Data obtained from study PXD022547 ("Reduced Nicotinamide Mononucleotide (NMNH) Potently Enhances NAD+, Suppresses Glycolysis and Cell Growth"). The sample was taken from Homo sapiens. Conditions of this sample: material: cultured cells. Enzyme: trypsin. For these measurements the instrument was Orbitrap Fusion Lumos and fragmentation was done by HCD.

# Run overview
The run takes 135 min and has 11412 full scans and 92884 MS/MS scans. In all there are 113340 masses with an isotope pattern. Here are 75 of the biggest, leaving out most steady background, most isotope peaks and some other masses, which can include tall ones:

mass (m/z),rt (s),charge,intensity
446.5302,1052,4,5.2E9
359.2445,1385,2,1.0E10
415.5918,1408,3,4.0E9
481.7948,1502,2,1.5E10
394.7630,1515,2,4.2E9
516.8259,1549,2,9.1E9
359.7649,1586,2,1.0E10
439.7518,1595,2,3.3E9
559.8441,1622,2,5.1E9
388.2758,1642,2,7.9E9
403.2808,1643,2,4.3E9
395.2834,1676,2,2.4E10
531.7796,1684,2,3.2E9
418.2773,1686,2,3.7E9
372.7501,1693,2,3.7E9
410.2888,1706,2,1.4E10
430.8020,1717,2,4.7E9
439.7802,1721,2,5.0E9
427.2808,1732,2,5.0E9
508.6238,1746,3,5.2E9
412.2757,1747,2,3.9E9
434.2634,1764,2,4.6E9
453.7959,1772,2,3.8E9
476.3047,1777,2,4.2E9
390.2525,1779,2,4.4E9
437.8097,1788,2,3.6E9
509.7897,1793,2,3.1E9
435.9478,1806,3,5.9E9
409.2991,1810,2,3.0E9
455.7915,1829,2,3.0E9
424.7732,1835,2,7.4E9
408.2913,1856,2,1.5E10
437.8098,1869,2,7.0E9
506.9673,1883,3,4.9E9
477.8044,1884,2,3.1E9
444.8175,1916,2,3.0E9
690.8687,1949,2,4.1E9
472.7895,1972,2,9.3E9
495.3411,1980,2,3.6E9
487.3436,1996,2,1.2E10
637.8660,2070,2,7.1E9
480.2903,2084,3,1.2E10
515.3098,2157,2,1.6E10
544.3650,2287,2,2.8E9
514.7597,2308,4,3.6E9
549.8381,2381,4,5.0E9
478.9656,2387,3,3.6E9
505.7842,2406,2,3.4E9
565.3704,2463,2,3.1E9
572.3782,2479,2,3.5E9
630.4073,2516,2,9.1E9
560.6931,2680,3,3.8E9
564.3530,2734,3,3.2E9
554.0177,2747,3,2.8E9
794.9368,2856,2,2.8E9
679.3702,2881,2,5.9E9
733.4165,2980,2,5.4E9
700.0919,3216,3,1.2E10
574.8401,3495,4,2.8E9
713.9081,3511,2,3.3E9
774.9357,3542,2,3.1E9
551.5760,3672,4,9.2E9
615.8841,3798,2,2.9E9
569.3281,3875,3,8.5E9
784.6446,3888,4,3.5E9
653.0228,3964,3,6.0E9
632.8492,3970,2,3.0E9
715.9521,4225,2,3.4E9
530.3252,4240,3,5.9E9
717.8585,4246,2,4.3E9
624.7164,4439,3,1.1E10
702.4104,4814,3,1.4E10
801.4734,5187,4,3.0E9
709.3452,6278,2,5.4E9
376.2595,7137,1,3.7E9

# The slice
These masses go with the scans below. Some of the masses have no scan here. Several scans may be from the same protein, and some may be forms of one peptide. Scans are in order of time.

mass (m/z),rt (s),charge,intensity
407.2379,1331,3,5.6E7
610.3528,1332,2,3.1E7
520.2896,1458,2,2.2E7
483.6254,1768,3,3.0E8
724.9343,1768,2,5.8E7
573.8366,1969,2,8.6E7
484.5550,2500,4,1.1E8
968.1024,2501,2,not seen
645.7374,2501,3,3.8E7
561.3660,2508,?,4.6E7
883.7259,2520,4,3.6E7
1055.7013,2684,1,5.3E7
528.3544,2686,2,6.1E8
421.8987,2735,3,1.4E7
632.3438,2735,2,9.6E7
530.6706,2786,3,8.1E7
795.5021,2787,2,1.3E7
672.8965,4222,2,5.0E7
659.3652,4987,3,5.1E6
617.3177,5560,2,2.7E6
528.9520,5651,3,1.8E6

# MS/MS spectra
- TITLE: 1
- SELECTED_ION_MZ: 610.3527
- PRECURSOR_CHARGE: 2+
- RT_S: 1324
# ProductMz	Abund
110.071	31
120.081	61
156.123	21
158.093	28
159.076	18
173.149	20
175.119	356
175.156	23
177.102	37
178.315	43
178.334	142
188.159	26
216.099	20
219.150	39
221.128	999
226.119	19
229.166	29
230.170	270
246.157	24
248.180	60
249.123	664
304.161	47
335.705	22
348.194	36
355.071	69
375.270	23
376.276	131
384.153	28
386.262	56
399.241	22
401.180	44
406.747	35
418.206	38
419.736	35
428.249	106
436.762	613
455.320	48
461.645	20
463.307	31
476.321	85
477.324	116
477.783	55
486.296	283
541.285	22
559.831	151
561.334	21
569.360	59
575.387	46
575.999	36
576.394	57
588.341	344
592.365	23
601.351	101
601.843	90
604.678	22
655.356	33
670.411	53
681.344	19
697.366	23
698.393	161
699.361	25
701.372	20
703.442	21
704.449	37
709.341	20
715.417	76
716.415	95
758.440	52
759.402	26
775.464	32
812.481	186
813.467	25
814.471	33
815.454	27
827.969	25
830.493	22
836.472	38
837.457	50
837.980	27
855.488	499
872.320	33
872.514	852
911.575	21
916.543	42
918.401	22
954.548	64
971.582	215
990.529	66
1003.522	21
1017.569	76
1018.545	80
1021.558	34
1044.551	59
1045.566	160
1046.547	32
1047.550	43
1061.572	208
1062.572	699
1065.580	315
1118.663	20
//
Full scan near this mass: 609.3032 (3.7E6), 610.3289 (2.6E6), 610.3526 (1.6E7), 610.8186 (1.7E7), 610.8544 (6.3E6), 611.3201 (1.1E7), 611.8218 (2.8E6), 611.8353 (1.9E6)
First choice: TFVPK[TMT6plex]NER
Confidence: 99%
Other contenders: none
From: RNA cytosine C(5)-methyltransferase NSUN2 (NSUN2, Q08J23)
Fragment annotation: immonium F (120.081), y1-NH3+ (158.093), y1+ (175.119), a2+ (221.128), whole tag (230.170), b2+ (249.123), y2+ (304.161), b3+ (348.194), y3-NH3+ (401.180), y3+ (418.206), y5-NH3++ (428.249), y5++ (436.762), PK[TMT6plex] internal (455.320), y6-NH3++ (477.783), y6++ (486.296), y7++ (559.831), PK[TMT6plex]N internal (569.360), precursor-H2O++ (601.351), precursor-NH3++ (601.843), y4-NH3+ (758.440), y4+ (775.464), y5-NH3+ (855.488), y5+ (872.514), b6+ (916.543), y6-NH3+ (954.548), y6+ (971.582), y7+ (1118.663)

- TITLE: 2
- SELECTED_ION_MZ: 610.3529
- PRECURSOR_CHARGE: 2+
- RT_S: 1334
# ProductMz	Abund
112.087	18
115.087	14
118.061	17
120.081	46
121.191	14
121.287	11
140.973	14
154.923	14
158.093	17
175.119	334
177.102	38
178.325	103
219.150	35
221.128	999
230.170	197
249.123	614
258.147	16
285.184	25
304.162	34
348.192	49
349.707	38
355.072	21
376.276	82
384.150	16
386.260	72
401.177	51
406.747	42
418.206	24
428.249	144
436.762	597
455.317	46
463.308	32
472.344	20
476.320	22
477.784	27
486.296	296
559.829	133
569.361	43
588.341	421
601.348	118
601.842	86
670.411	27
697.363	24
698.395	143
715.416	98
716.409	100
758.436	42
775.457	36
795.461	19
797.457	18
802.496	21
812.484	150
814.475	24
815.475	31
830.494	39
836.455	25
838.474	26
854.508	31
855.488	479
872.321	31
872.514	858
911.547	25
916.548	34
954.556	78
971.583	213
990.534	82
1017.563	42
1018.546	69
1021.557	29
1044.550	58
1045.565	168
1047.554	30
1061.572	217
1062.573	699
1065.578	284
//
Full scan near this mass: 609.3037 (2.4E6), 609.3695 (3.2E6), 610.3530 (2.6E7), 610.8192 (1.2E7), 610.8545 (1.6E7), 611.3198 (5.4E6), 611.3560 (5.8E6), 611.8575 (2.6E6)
The same precursor as scan 1 and at about the same time. Recurring here: scan 1's y2+, y3+, y4+, y5+, y5++, y6+, y6++ and y7++.
First choice: TFVPK[TMT6plex]NER
Confidence: 99%
Other contenders: none
From: RNA cytosine C(5)-methyltransferase NSUN2 (NSUN2, Q08J23)
Fragment annotation: immonium R-NH3 (112.087), immonium F (120.081), y1-NH3+ (158.093), y1+ (175.119), a2+ (221.128), whole tag (230.170), b2+ (249.123), y2+ (304.162), b3+ (348.192), y3-NH3+ (401.177), y3+ (418.206), y5-NH3++ (428.249), y5++ (436.762), PK[TMT6plex] internal (455.317), y6-NH3++ (477.784), y6++ (486.296), y7++ (559.829), PK[TMT6plex]N internal (569.361), precursor-H2O++ (601.348), precursor-NH3++ (601.842), y4-NH3+ (758.436), y4+ (775.457), b5+ (802.496), y5-H2O+ (854.508), y5-NH3+ (855.488), y5+ (872.514), b6+ (916.548), y6-NH3+ (954.556), y6+ (971.583)

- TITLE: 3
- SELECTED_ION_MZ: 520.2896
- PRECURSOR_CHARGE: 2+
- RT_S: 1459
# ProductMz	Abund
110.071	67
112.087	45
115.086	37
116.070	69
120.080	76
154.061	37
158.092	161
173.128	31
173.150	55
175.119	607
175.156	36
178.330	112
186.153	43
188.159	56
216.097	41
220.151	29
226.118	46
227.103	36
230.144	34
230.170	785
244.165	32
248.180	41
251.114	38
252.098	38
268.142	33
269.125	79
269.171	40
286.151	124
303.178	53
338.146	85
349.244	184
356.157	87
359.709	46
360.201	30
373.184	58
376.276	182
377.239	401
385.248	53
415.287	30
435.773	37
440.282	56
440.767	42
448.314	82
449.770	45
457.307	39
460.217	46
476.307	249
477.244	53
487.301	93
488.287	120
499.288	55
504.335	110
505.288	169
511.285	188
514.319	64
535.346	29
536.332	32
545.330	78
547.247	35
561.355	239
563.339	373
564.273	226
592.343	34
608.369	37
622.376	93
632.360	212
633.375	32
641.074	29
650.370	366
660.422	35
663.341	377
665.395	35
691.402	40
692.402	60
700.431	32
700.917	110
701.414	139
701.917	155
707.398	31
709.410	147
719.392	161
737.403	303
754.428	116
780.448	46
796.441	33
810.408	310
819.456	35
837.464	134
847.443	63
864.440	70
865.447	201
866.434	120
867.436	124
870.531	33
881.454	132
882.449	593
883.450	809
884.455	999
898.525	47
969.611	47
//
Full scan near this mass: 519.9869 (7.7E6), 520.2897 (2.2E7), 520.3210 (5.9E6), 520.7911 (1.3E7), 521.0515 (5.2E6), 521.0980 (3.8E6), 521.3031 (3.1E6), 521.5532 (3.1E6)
First choice: [TMT6plex]-FVSSSQR
Confidence: 99%
Other contenders: none
From: FAD-dependent oxidoreductase domain-containing protein 1 (FOXRED1, Q96CU9)
Fragment annotation: immonium R-NH3 (112.087), immonium F (120.080), y1-NH3+ (158.092), y1+ (175.119), whole tag (230.170), y2-NH3+ (286.151), y2+ (303.178), a1+ (349.244), y3-NH3+ (373.184), b1+ (377.239), a2+ (448.314), y4-NH3+ (460.217), b2+ (476.307), y4+ (477.244), precursor-H2O++ (511.285), a3+ (535.346), b3-H2O+ (545.330), y5-NH3+ (547.247), b3+ (563.339), y5+ (564.273), a4+ (622.376), b4-H2O+ (632.360), b4+ (650.370), y6+ (663.341), a5+ (709.410), b5-H2O+ (719.392), b5+ (737.403), b6-H2O+ (847.443)

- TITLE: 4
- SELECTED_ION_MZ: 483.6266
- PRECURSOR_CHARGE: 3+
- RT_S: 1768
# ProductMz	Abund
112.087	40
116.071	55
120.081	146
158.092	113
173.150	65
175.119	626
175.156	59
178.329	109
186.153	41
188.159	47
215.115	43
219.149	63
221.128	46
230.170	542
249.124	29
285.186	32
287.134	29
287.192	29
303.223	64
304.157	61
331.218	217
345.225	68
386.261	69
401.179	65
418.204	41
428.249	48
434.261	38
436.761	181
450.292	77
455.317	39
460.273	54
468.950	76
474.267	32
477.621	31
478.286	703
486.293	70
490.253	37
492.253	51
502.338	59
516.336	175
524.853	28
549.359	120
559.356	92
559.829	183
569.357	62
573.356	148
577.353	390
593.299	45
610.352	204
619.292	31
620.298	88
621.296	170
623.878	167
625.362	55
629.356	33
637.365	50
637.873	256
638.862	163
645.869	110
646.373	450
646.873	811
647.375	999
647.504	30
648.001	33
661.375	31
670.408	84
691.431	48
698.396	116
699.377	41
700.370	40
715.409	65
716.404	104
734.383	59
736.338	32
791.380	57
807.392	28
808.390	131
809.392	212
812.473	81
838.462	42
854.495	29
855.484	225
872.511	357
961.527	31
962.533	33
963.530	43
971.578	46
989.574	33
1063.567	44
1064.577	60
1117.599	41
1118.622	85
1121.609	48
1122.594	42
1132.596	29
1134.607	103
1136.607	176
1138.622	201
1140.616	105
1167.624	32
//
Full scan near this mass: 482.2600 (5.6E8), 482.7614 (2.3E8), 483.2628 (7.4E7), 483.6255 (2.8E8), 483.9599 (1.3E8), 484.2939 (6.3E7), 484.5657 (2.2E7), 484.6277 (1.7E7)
Against scan 2, the neutral mass is about 229.17 Da heavier. The peaks in common include scan 2's y1+, y2+, y3+, y5+, y5++, y6+, y6++ and y7++. Moved by the same mass: that scan's b2+ to 478.286, b3+ to 577.353.
First choice: [TMT6plex]-TFVPK[TMT6plex]NER
Confidence: 99%
Other contenders: none
From: RNA cytosine C(5)-methyltransferase NSUN2 (NSUN2, Q08J23)
Fragment annotation: immonium R-NH3 (112.087), immonium F (120.081), y1-NH3+ (158.092), y1+ (175.119), whole tag (230.170), y2-NH3+ (287.134), a1+ (303.223), y2+ (304.157), b1+ (331.218), y3-NH3+ (401.179), y3+ (418.204), y5-NH3++ (428.249), y5++ (436.761), a2+ (450.292), b2-H2O+ (460.273), precursor-H2O+++ (477.621), b2+ (478.286), y6++ (486.293), b5++ (516.336), a3+ (549.359), y7++ (559.829), PK[TMT6plex]N internal (569.357), b6++ (573.356), b3+ (577.353), b7++ (637.873), y5-H2O+ (854.495), y5-NH3+ (855.484), y5+ (872.511), y6+ (971.578)

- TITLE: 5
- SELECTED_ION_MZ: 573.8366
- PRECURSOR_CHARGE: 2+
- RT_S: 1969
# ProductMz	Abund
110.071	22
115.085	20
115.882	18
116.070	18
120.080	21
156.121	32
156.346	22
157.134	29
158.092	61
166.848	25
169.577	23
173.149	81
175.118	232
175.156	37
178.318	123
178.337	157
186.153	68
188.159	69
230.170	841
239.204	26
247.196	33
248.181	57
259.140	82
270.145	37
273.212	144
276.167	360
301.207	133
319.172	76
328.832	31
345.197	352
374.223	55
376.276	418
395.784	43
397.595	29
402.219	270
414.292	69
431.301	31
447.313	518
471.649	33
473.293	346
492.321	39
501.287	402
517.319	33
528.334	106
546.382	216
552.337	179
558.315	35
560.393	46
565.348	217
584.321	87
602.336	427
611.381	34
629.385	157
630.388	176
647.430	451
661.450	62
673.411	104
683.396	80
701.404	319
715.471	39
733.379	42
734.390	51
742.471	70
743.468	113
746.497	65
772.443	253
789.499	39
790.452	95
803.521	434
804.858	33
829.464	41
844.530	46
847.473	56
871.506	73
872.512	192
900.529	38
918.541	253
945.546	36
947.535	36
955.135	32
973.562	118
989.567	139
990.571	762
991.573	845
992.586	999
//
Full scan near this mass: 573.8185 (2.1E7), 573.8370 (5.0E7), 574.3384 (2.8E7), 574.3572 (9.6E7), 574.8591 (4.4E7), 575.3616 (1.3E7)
First choice: [TMT6plex]-AINTLETR
Confidence: 90%
Other contenders: none
From: Golgin subfamily A member 1 (GOLGA1, Q92805)
Fragment annotation: y1-NH3+ (158.092), y1+ (175.118), whole tag (230.170), y2-NH3+ (259.140), a1+ (273.212), y2+ (276.167), b1+ (301.207), b2+ (414.292), b3+ (528.334), b4-H2O+ (611.381), b4+ (629.385), y6+ (733.379), b5+ (742.471), b6+ (871.506)
Further peaks fit a co-eluting peptide: [TMT6plex]-DGVTVAK[TMT6plex]/2 at m/z 574.36, with y1+ (376.276), b2+ (402.219), y2+ (447.313), b3+ (501.287), y3+ (546.382), b4+ (602.336), y4+ (647.430), b5+ (701.404), y5+ (746.497), b6+ (772.443), y6+ (803.521)

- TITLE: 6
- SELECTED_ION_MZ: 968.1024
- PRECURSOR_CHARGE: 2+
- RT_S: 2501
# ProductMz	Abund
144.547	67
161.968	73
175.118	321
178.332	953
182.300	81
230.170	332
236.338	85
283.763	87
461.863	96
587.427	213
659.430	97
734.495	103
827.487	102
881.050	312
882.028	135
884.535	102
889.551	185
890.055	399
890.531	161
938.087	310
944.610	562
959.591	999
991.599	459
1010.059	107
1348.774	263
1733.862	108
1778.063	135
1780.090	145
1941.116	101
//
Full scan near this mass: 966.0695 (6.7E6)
First choice: [TMT6plex]-K[TMT6plex]FAADAVK[TMT6plex]LER
Confidence: 90%
Other contenders: none
From: Transaldolase (TALDO1, P37837)
Fragment annotation: y1+ (175.118), whole tag (230.170), b1+ (587.427), b2+ (734.495), b10++ (881.050), y6+ (944.610), precursor-NH3++ (959.591), b5+ (991.599), y10+ (1348.774)

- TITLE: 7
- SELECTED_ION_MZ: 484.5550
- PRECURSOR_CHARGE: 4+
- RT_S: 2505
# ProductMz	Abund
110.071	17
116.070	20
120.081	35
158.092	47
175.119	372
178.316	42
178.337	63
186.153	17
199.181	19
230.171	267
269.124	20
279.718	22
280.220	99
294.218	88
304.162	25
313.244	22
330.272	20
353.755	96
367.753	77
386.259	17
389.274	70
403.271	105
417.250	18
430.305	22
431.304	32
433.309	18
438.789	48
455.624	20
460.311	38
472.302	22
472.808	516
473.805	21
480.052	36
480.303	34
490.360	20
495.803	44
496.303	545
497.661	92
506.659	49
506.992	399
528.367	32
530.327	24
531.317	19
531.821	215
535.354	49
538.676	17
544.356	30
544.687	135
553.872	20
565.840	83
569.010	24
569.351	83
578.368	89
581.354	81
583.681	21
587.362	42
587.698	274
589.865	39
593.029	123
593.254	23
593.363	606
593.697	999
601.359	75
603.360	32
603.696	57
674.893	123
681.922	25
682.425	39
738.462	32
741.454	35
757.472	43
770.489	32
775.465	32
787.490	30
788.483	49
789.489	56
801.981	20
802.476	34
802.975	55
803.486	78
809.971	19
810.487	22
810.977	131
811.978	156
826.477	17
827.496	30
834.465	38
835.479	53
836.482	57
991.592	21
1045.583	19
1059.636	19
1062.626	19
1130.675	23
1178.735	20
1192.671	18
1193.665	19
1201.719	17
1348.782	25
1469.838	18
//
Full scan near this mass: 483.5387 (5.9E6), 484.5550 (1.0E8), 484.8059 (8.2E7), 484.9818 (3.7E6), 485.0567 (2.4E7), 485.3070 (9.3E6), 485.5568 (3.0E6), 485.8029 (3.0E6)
Same neutral mass as scan 6, in a different charge state and at about the same time. The peaks in common include scan 6's b5+, y1+ and y10+.
First choice: [TMT6plex]-K[TMT6plex]FAADAVK[TMT6plex]LER
Confidence: 99%
Other contenders: none
From: Transaldolase (TALDO1, P37837)
Fragment annotation: immonium F (120.081), y1-NH3+ (158.092), y1+ (175.119), whole tag (230.171), b1++ (294.218), y2+ (304.162), b2++ (367.753), b3++ (403.271), y3+ (417.250), b4++ (438.789), y6++ (472.808), precursor-H2O++++ (480.052), precursor-NH3++++ (480.303), b5++ (496.303), b8+++ (506.992), AVK[TMT6plex] internal (528.367), y7++ (530.327), b6++ (531.821), b9+++ (544.687), y8++ (565.840), b7++ (581.354), b10+++ (587.698), y9++ (601.359), y10++ (674.893), y4-NH3+ (757.472), b5+ (991.592), y7+ (1059.636), b6+ (1062.626), y8+ (1130.675), y9+ (1201.719), y10+ (1348.782)

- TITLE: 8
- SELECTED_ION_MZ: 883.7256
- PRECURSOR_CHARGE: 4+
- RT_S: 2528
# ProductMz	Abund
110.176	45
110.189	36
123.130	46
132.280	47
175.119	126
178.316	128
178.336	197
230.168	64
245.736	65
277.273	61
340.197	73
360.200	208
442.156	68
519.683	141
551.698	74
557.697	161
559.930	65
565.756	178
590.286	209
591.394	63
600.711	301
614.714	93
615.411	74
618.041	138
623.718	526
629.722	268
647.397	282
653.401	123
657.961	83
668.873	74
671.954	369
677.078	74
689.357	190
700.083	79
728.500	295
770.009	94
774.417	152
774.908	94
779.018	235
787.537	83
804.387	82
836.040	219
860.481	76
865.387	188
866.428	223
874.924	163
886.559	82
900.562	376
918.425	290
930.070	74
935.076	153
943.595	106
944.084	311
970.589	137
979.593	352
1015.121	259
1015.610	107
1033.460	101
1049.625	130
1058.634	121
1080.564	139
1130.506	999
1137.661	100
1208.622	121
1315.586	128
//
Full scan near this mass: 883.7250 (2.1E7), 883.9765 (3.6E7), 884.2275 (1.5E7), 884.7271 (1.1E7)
First choice: [TMT6plex]-K[TMT6plex]K[TMT6plex]EGVILTNESAASTGQPDNDVTEGQR
Confidence: 99%
Other contenders: none
From: RNA cytosine C(5)-methyltransferase NSUN2 (NSUN2, Q08J23)
Fragment annotation: y1+ (175.119), whole tag (230.168), y3+ (360.200), PDND internal (442.156), b8+++ (519.683), b9+++ (557.697), y10++ (565.756), y5+ (590.286), b10+++ (600.711), b5++ (615.411), b11+++ (629.722), b12+++ (653.401), b6++ (671.954), b13+++ (677.078), y6+ (689.357), b7++ (728.500), b8-H2O++ (770.009), b8++ (779.018), y7+ (804.387), b9++ (836.040), b10++ (900.562), y8+ (918.425), b11-H2O++ (935.076), b11++ (944.084), b12-H2O++ (970.589), b12++ (979.593), b13++ (1015.121), y9+ (1033.460), b14-H2O++ (1049.625), b14++ (1058.634), y10+ (1130.506), b16++ (1137.661), y12+ (1315.586)

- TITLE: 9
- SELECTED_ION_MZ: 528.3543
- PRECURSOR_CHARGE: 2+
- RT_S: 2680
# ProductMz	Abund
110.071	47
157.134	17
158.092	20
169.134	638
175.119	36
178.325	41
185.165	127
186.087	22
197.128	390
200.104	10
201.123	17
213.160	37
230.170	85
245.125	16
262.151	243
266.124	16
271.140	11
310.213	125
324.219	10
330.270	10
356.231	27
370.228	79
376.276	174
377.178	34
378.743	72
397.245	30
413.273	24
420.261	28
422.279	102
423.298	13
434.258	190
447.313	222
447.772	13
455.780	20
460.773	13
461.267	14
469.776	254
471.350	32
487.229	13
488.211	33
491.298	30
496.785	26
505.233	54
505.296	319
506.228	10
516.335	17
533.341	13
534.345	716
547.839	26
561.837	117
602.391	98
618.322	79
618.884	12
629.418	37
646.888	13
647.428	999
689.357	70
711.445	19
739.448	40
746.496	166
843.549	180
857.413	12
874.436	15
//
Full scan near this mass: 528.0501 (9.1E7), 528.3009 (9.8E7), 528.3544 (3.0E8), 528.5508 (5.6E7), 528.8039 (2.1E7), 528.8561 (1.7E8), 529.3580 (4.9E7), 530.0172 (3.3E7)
First choice: LVPVLSAK[TMT6plex]
Confidence: 99%
Other contenders: none
From: Transaldolase (TALDO1, P37837)
Fragment annotation: VP-CO internal (169.134), a2+ (185.165), VP internal (197.128), LS internal (201.123), b2+ (213.160), whole tag (230.170), b3+ (310.213), y4++ (324.219), y1+ (376.276), PVLS internal (397.245), y6-H2O++ (413.273), y6++ (422.279), y2+ (447.313), y3-H2O+ (516.335), y3+ (534.345), y4-H2O+ (629.418), y4+ (647.428), y5+ (746.496), y6+ (843.549)

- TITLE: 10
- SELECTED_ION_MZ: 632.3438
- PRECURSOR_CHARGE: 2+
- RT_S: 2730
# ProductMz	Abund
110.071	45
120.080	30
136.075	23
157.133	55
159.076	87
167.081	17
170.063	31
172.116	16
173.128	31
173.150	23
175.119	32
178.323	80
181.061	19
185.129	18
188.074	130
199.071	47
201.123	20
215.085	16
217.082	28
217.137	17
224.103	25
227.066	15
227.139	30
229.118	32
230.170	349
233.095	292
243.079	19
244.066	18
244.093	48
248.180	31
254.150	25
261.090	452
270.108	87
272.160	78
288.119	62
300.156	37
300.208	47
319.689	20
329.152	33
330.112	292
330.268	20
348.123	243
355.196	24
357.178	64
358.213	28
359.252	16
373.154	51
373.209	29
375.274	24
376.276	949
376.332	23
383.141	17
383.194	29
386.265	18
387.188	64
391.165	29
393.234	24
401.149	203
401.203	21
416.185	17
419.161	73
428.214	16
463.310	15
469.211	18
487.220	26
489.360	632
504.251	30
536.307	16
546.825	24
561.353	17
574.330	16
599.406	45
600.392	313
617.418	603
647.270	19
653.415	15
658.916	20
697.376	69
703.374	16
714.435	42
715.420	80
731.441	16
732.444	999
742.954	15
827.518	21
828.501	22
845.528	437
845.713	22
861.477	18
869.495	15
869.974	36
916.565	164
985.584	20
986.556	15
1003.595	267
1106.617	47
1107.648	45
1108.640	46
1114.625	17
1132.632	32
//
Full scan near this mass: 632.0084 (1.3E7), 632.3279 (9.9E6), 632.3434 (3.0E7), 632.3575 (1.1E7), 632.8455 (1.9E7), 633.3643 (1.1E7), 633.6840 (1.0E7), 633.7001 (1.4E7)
First choice: MESALDQLK[TMT6plex]
Confidence: 99%
Other contenders: none
From: Transaldolase (TALDO1, P37837)
Fragment annotation: AL-CO internal (157.133), SA internal (159.076), AL internal (185.129), ES-H2O internal (199.071), LD-CO internal (201.123), ES internal (217.082), LD internal (229.118), whole tag (230.170), a2+ (233.095), b2-H2O+ (243.079), DQ internal (244.093), SAL-H2O internal (254.150), b2+ (261.090), ESA-H2O internal (270.108), SAL internal (272.160), ESA internal (288.119), ALD internal (300.156), b3-H2O+ (330.112), b3+ (348.123), LDQ internal (357.178), y4-NH3++ (358.213), y1-NH3+ (359.252), y1+ (376.276), SALD internal (387.188), a4+ (391.165), b4-H2O+ (401.149), ESAL internal (401.203), b4+ (419.161), ALDQ internal (428.214), y2+ (489.360), y3-H2O+ (599.406), y3-NH3+ (600.392), y3+ (617.418), b6+ (647.270), y4-H2O+ (714.435), y4-NH3+ (715.420), y4+ (732.444), y5-H2O+ (827.518), y5-NH3+ (828.501), y5+ (845.528), y6+ (916.565), y7-H2O+ (985.584), y7+ (1003.595), y8-H2O+ (1114.625), y8+ (1132.632)

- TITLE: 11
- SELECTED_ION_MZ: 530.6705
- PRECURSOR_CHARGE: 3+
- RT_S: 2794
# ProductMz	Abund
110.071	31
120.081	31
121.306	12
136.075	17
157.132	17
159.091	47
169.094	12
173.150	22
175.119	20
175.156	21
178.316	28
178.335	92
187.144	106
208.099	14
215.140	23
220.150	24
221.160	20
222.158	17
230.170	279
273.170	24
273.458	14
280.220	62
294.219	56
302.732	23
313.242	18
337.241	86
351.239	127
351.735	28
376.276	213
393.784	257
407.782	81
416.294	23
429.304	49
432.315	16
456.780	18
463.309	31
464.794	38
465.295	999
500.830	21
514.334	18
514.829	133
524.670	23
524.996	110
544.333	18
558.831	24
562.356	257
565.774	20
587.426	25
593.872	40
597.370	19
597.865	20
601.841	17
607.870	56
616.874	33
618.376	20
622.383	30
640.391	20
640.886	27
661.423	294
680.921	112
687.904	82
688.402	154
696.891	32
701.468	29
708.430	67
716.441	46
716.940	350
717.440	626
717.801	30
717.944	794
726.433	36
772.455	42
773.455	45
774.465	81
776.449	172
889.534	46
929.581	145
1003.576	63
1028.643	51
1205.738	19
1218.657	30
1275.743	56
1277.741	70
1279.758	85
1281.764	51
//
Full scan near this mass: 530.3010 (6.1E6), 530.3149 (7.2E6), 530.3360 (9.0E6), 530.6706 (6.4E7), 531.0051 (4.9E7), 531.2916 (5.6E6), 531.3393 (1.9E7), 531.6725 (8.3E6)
First choice: [TMT6plex]-K[TMT6plex]NIDVWK[TMT6plex]
Confidence: 99%
Other contenders: none
From: RNA cytosine C(5)-methyltransferase NSUN2 (NSUN2, Q08J23)
Fragment annotation: immonium W (159.091), whole tag (230.170), y2-NH3++ (273.170), b1++ (294.219), b2++ (351.239), y1+ (376.276), b3++ (407.782), b4-NH3++ (456.780), b4++ (465.295), b5++ (514.829), precursor-H2O+++ (524.670), precursor-NH3+++ (524.996), y2+ (562.356), b1+ (587.426), b6++ (607.870), y3+ (661.423), b2+ (701.468), y4+ (776.449), y5+ (889.534), b4+ (929.581), y6+ (1003.576), b5+ (1028.643)

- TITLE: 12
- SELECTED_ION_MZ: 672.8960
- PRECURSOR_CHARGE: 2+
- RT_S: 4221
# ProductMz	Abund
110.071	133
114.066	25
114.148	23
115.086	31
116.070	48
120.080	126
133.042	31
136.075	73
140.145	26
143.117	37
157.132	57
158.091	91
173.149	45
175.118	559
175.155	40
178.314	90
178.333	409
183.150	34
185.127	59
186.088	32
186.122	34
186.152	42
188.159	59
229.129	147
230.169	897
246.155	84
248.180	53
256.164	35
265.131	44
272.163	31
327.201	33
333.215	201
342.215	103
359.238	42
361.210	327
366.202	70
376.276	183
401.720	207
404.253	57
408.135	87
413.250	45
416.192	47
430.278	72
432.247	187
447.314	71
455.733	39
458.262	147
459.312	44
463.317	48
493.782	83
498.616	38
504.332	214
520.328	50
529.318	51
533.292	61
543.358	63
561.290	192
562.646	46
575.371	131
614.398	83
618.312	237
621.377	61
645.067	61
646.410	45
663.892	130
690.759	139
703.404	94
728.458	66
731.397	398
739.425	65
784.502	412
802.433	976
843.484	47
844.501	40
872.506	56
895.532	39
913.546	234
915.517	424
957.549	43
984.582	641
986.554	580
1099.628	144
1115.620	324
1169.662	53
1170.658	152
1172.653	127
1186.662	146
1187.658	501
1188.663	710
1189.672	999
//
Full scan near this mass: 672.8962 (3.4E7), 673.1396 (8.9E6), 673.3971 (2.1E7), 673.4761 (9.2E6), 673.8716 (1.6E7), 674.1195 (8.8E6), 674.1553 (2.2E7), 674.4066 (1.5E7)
First choice: [TMT6plex]-MAEGLALALAR
Confidence: 99%
Other contenders: none
From: Golgin subfamily A member 1 (GOLGA1, Q92805)
Fragment annotation: LA-CO internal (157.132), y1-NH3+ (158.091), y1+ (175.118), LA internal (185.127), y2-NH3+ (229.129), whole tag (230.169), y2+ (246.155), ALA internal (256.164), a1+ (333.215), y3-NH3+ (342.215), y3+ (359.238), b1+ (361.210), a2+ (404.253), y4-NH3+ (413.250), y4+ (430.278), b2+ (432.247), a3+ (533.292), y5+ (543.358), b3+ (561.290), y6+ (614.398), b4+ (618.312), precursor-H2O++ (663.892), a5+ (703.404), b5+ (731.397), y8+ (784.502), b6+ (802.433), y9-H2O+ (895.532), y9+ (913.546), b7+ (915.517), y10+ (984.582), b8+ (986.554), b9+ (1099.628)

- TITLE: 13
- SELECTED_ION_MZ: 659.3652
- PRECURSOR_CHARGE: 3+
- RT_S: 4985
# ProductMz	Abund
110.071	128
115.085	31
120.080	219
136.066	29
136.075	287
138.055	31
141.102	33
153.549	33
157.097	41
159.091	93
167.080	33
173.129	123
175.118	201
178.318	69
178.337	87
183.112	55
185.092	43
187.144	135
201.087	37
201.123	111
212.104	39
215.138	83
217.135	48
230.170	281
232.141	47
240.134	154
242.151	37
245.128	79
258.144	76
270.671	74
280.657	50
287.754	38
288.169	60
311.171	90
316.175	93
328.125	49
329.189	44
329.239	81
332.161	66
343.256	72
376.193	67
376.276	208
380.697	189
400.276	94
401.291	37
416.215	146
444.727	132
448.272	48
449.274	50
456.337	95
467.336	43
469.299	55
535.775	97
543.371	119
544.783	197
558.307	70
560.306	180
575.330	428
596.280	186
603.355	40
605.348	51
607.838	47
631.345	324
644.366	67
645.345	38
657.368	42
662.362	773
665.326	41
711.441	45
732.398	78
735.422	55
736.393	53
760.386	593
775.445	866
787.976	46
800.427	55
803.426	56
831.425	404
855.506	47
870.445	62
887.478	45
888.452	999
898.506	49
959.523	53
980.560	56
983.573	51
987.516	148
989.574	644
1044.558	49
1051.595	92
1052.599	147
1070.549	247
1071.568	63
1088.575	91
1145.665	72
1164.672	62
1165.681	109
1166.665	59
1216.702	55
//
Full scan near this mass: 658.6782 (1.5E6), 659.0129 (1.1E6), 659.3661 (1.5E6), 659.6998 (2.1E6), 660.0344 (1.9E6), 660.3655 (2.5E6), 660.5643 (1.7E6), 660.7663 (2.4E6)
First choice: [TMT6plex]-VAC[Carbamidomethyl]AEAGVTLISPFVGR
Confidence: 99%
Other contenders: none
From: Transaldolase (TALDO1, P37837)
Fragment annotation: immonium F (120.080), GV internal (157.097), SP-H2O internal (167.080), VT-CO internal (173.129), y1+ (175.118), VT-H2O internal (183.112), SP internal (185.092), TL-CO internal (187.144), AE internal (201.087), VT internal (201.123), TL internal (215.138), PF-CO internal (217.135), whole tag (230.170), y2+ (232.141), GVT-H2O internal (240.134), PF internal (245.128), GVT internal (258.144), y5++ (288.169), b1+ (329.239), SPF internal (332.161), b2+ (400.276), y5-NH3+ (558.307), b3+ (560.306), y5+ (575.330), b4+ (631.345), y6+ (662.362), b5+ (760.386), y7+ (775.445), a6+ (803.426), b6+ (831.425), b7-H2O+ (870.445), b7+ (888.452), a8+ (959.523), b8+ (987.516), y9+ (989.574), b9-H2O+ (1070.549), y11+ (1145.665), y12+ (1216.702)

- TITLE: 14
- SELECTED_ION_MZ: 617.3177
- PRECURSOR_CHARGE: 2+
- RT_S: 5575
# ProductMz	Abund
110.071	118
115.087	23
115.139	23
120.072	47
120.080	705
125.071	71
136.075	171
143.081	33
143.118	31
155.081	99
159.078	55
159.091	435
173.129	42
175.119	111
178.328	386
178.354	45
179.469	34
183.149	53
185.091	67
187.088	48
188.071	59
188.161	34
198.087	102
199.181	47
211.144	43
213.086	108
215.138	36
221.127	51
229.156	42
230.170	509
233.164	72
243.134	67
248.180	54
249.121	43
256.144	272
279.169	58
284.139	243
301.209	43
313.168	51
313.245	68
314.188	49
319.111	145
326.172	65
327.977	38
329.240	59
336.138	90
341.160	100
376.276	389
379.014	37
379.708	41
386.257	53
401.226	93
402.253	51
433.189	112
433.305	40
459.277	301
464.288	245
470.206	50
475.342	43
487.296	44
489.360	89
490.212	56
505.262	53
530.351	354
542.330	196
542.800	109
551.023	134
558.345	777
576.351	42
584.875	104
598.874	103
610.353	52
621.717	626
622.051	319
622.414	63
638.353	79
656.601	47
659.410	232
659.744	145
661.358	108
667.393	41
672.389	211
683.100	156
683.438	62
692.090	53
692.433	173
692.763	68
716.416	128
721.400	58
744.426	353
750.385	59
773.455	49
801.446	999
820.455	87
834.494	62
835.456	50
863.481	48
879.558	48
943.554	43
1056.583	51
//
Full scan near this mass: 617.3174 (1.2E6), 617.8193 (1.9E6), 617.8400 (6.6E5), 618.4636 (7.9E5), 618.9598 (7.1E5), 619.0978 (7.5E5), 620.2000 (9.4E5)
First choice: [TMT6plex]-ATGVWGPWM
Confidence: 99%
Other contenders: none
From: Arylsulfatase B (ARSB, P15848)
Fragment annotation: immonium W (159.091), whole tag (230.170), b1+ (301.209), y2+ (336.138), WGP internal (341.160), b2+ (402.253), y3+ (433.189), b3+ (459.277), y4+ (490.212), a4+ (530.351), b4+ (558.345), b5+ (744.426), a6+ (773.455), b6+ (801.446)

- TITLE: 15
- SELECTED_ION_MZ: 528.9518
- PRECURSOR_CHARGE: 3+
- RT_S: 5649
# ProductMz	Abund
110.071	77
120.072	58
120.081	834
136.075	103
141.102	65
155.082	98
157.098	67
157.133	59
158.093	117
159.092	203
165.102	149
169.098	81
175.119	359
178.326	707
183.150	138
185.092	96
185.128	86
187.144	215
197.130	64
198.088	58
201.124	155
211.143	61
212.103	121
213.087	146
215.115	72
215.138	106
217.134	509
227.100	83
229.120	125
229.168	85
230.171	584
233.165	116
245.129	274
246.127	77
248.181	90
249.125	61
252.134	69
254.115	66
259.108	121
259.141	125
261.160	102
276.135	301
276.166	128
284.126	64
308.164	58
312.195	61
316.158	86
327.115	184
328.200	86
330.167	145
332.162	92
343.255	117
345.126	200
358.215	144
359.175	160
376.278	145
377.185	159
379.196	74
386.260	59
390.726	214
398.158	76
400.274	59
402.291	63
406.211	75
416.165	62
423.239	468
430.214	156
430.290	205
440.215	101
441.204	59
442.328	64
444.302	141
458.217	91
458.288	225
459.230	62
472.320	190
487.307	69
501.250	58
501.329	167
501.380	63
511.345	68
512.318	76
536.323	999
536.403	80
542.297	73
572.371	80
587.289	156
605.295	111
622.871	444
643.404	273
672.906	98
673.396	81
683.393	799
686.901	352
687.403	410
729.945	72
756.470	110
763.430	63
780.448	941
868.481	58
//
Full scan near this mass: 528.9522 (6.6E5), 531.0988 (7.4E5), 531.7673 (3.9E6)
First choice: FQTIDLSPFLFTR
Confidence: 99%
Other contenders: none
From: FAD-dependent oxidoreductase domain-containing protein 1 (FOXRED1, Q96CU9)
Fragment annotation: immonium F (120.081), y1-NH3+ (158.093), y1+ (175.119), b2-NH3+ (259.108), y2-NH3+ (259.141), b2+ (276.135), y2+ (276.166), TID internal (330.167), SPF internal (332.162), PFL internal (358.215), b3-H2O+ (359.175), b3+ (377.185), y6++ (390.726), y3-NH3+ (406.211), y3+ (423.239), y4+ (536.323), b5-H2O+ (587.289), b5+ (605.295), y5+ (683.393), y6-NH3+ (763.430), y6+ (780.448)

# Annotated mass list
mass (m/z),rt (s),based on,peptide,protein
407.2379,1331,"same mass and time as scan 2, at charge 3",TFVPK[TMT6plex]NER,NSUN2
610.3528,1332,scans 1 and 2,TFVPK[TMT6plex]NER,NSUN2
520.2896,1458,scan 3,[TMT6plex]-FVSSSQR,FOXRED1
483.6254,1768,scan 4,[TMT6plex]-TFVPK[TMT6plex]NER,NSUN2
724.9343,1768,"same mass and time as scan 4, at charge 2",[TMT6plex]-TFVPK[TMT6plex]NER,NSUN2
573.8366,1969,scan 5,[TMT6plex]-AINTLETR,GOLGA1
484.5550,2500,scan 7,[TMT6plex]-K[TMT6plex]FAADAVK[TMT6plex]LER,TALDO1
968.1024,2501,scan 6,[TMT6plex]-K[TMT6plex]FAADAVK[TMT6plex]LER,TALDO1
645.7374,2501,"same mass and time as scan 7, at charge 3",[TMT6plex]-K[TMT6plex]FAADAVK[TMT6plex]LER,TALDO1
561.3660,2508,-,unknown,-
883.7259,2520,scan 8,[TMT6plex]-K[TMT6plex]K[TMT6plex]EGVILTNESAASTGQPDNDVTEGQR,NSUN2
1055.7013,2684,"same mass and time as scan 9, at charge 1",LVPVLSAK[TMT6plex],TALDO1
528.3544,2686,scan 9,LVPVLSAK[TMT6plex],TALDO1
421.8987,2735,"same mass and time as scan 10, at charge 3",MESALDQLK[TMT6plex],TALDO1
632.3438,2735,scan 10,MESALDQLK[TMT6plex],TALDO1
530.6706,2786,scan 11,[TMT6plex]-K[TMT6plex]NIDVWK[TMT6plex],NSUN2
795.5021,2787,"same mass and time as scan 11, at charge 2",[TMT6plex]-K[TMT6plex]NIDVWK[TMT6plex],NSUN2
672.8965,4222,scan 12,[TMT6plex]-MAEGLALALAR,GOLGA1
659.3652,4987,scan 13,[TMT6plex]-VAC[Carbamidomethyl]AEAGVTLISPFVGR,TALDO1
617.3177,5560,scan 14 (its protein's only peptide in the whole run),[TMT6plex]-ATGVWGPWM,ARSB (rests on one peptide)
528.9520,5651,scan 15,FQTIDLSPFLFTR,FOXRED1

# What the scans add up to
- Scans 1, 2, 4, 8 and 11: 3 peptides of RNA cytosine C(5)-methyltransferase NSUN2 (NSUN2, Q08J23). These scans cover residues 279-285, 688-695 and 711-737 of its 767 residues.
- Scans 3 and 15: 2 peptides of FAD-dependent oxidoreductase domain-containing protein 1 (FOXRED1, Q96CU9). These scans cover residues 246-252 and 461-473 of its 486 residues.
- Scans 5 and 12: 2 peptides of Golgin subfamily A member 1 (GOLGA1, Q92805). These scans cover residues 120-130 and 348-355 of its 767 residues.
- Scans 6, 7, 9, 10 and 13: 4 peptides of Transaldolase (TALDO1, P37837). These scans cover residues 11-19, 176-192, 270-277 and 314-324 of its 337 residues.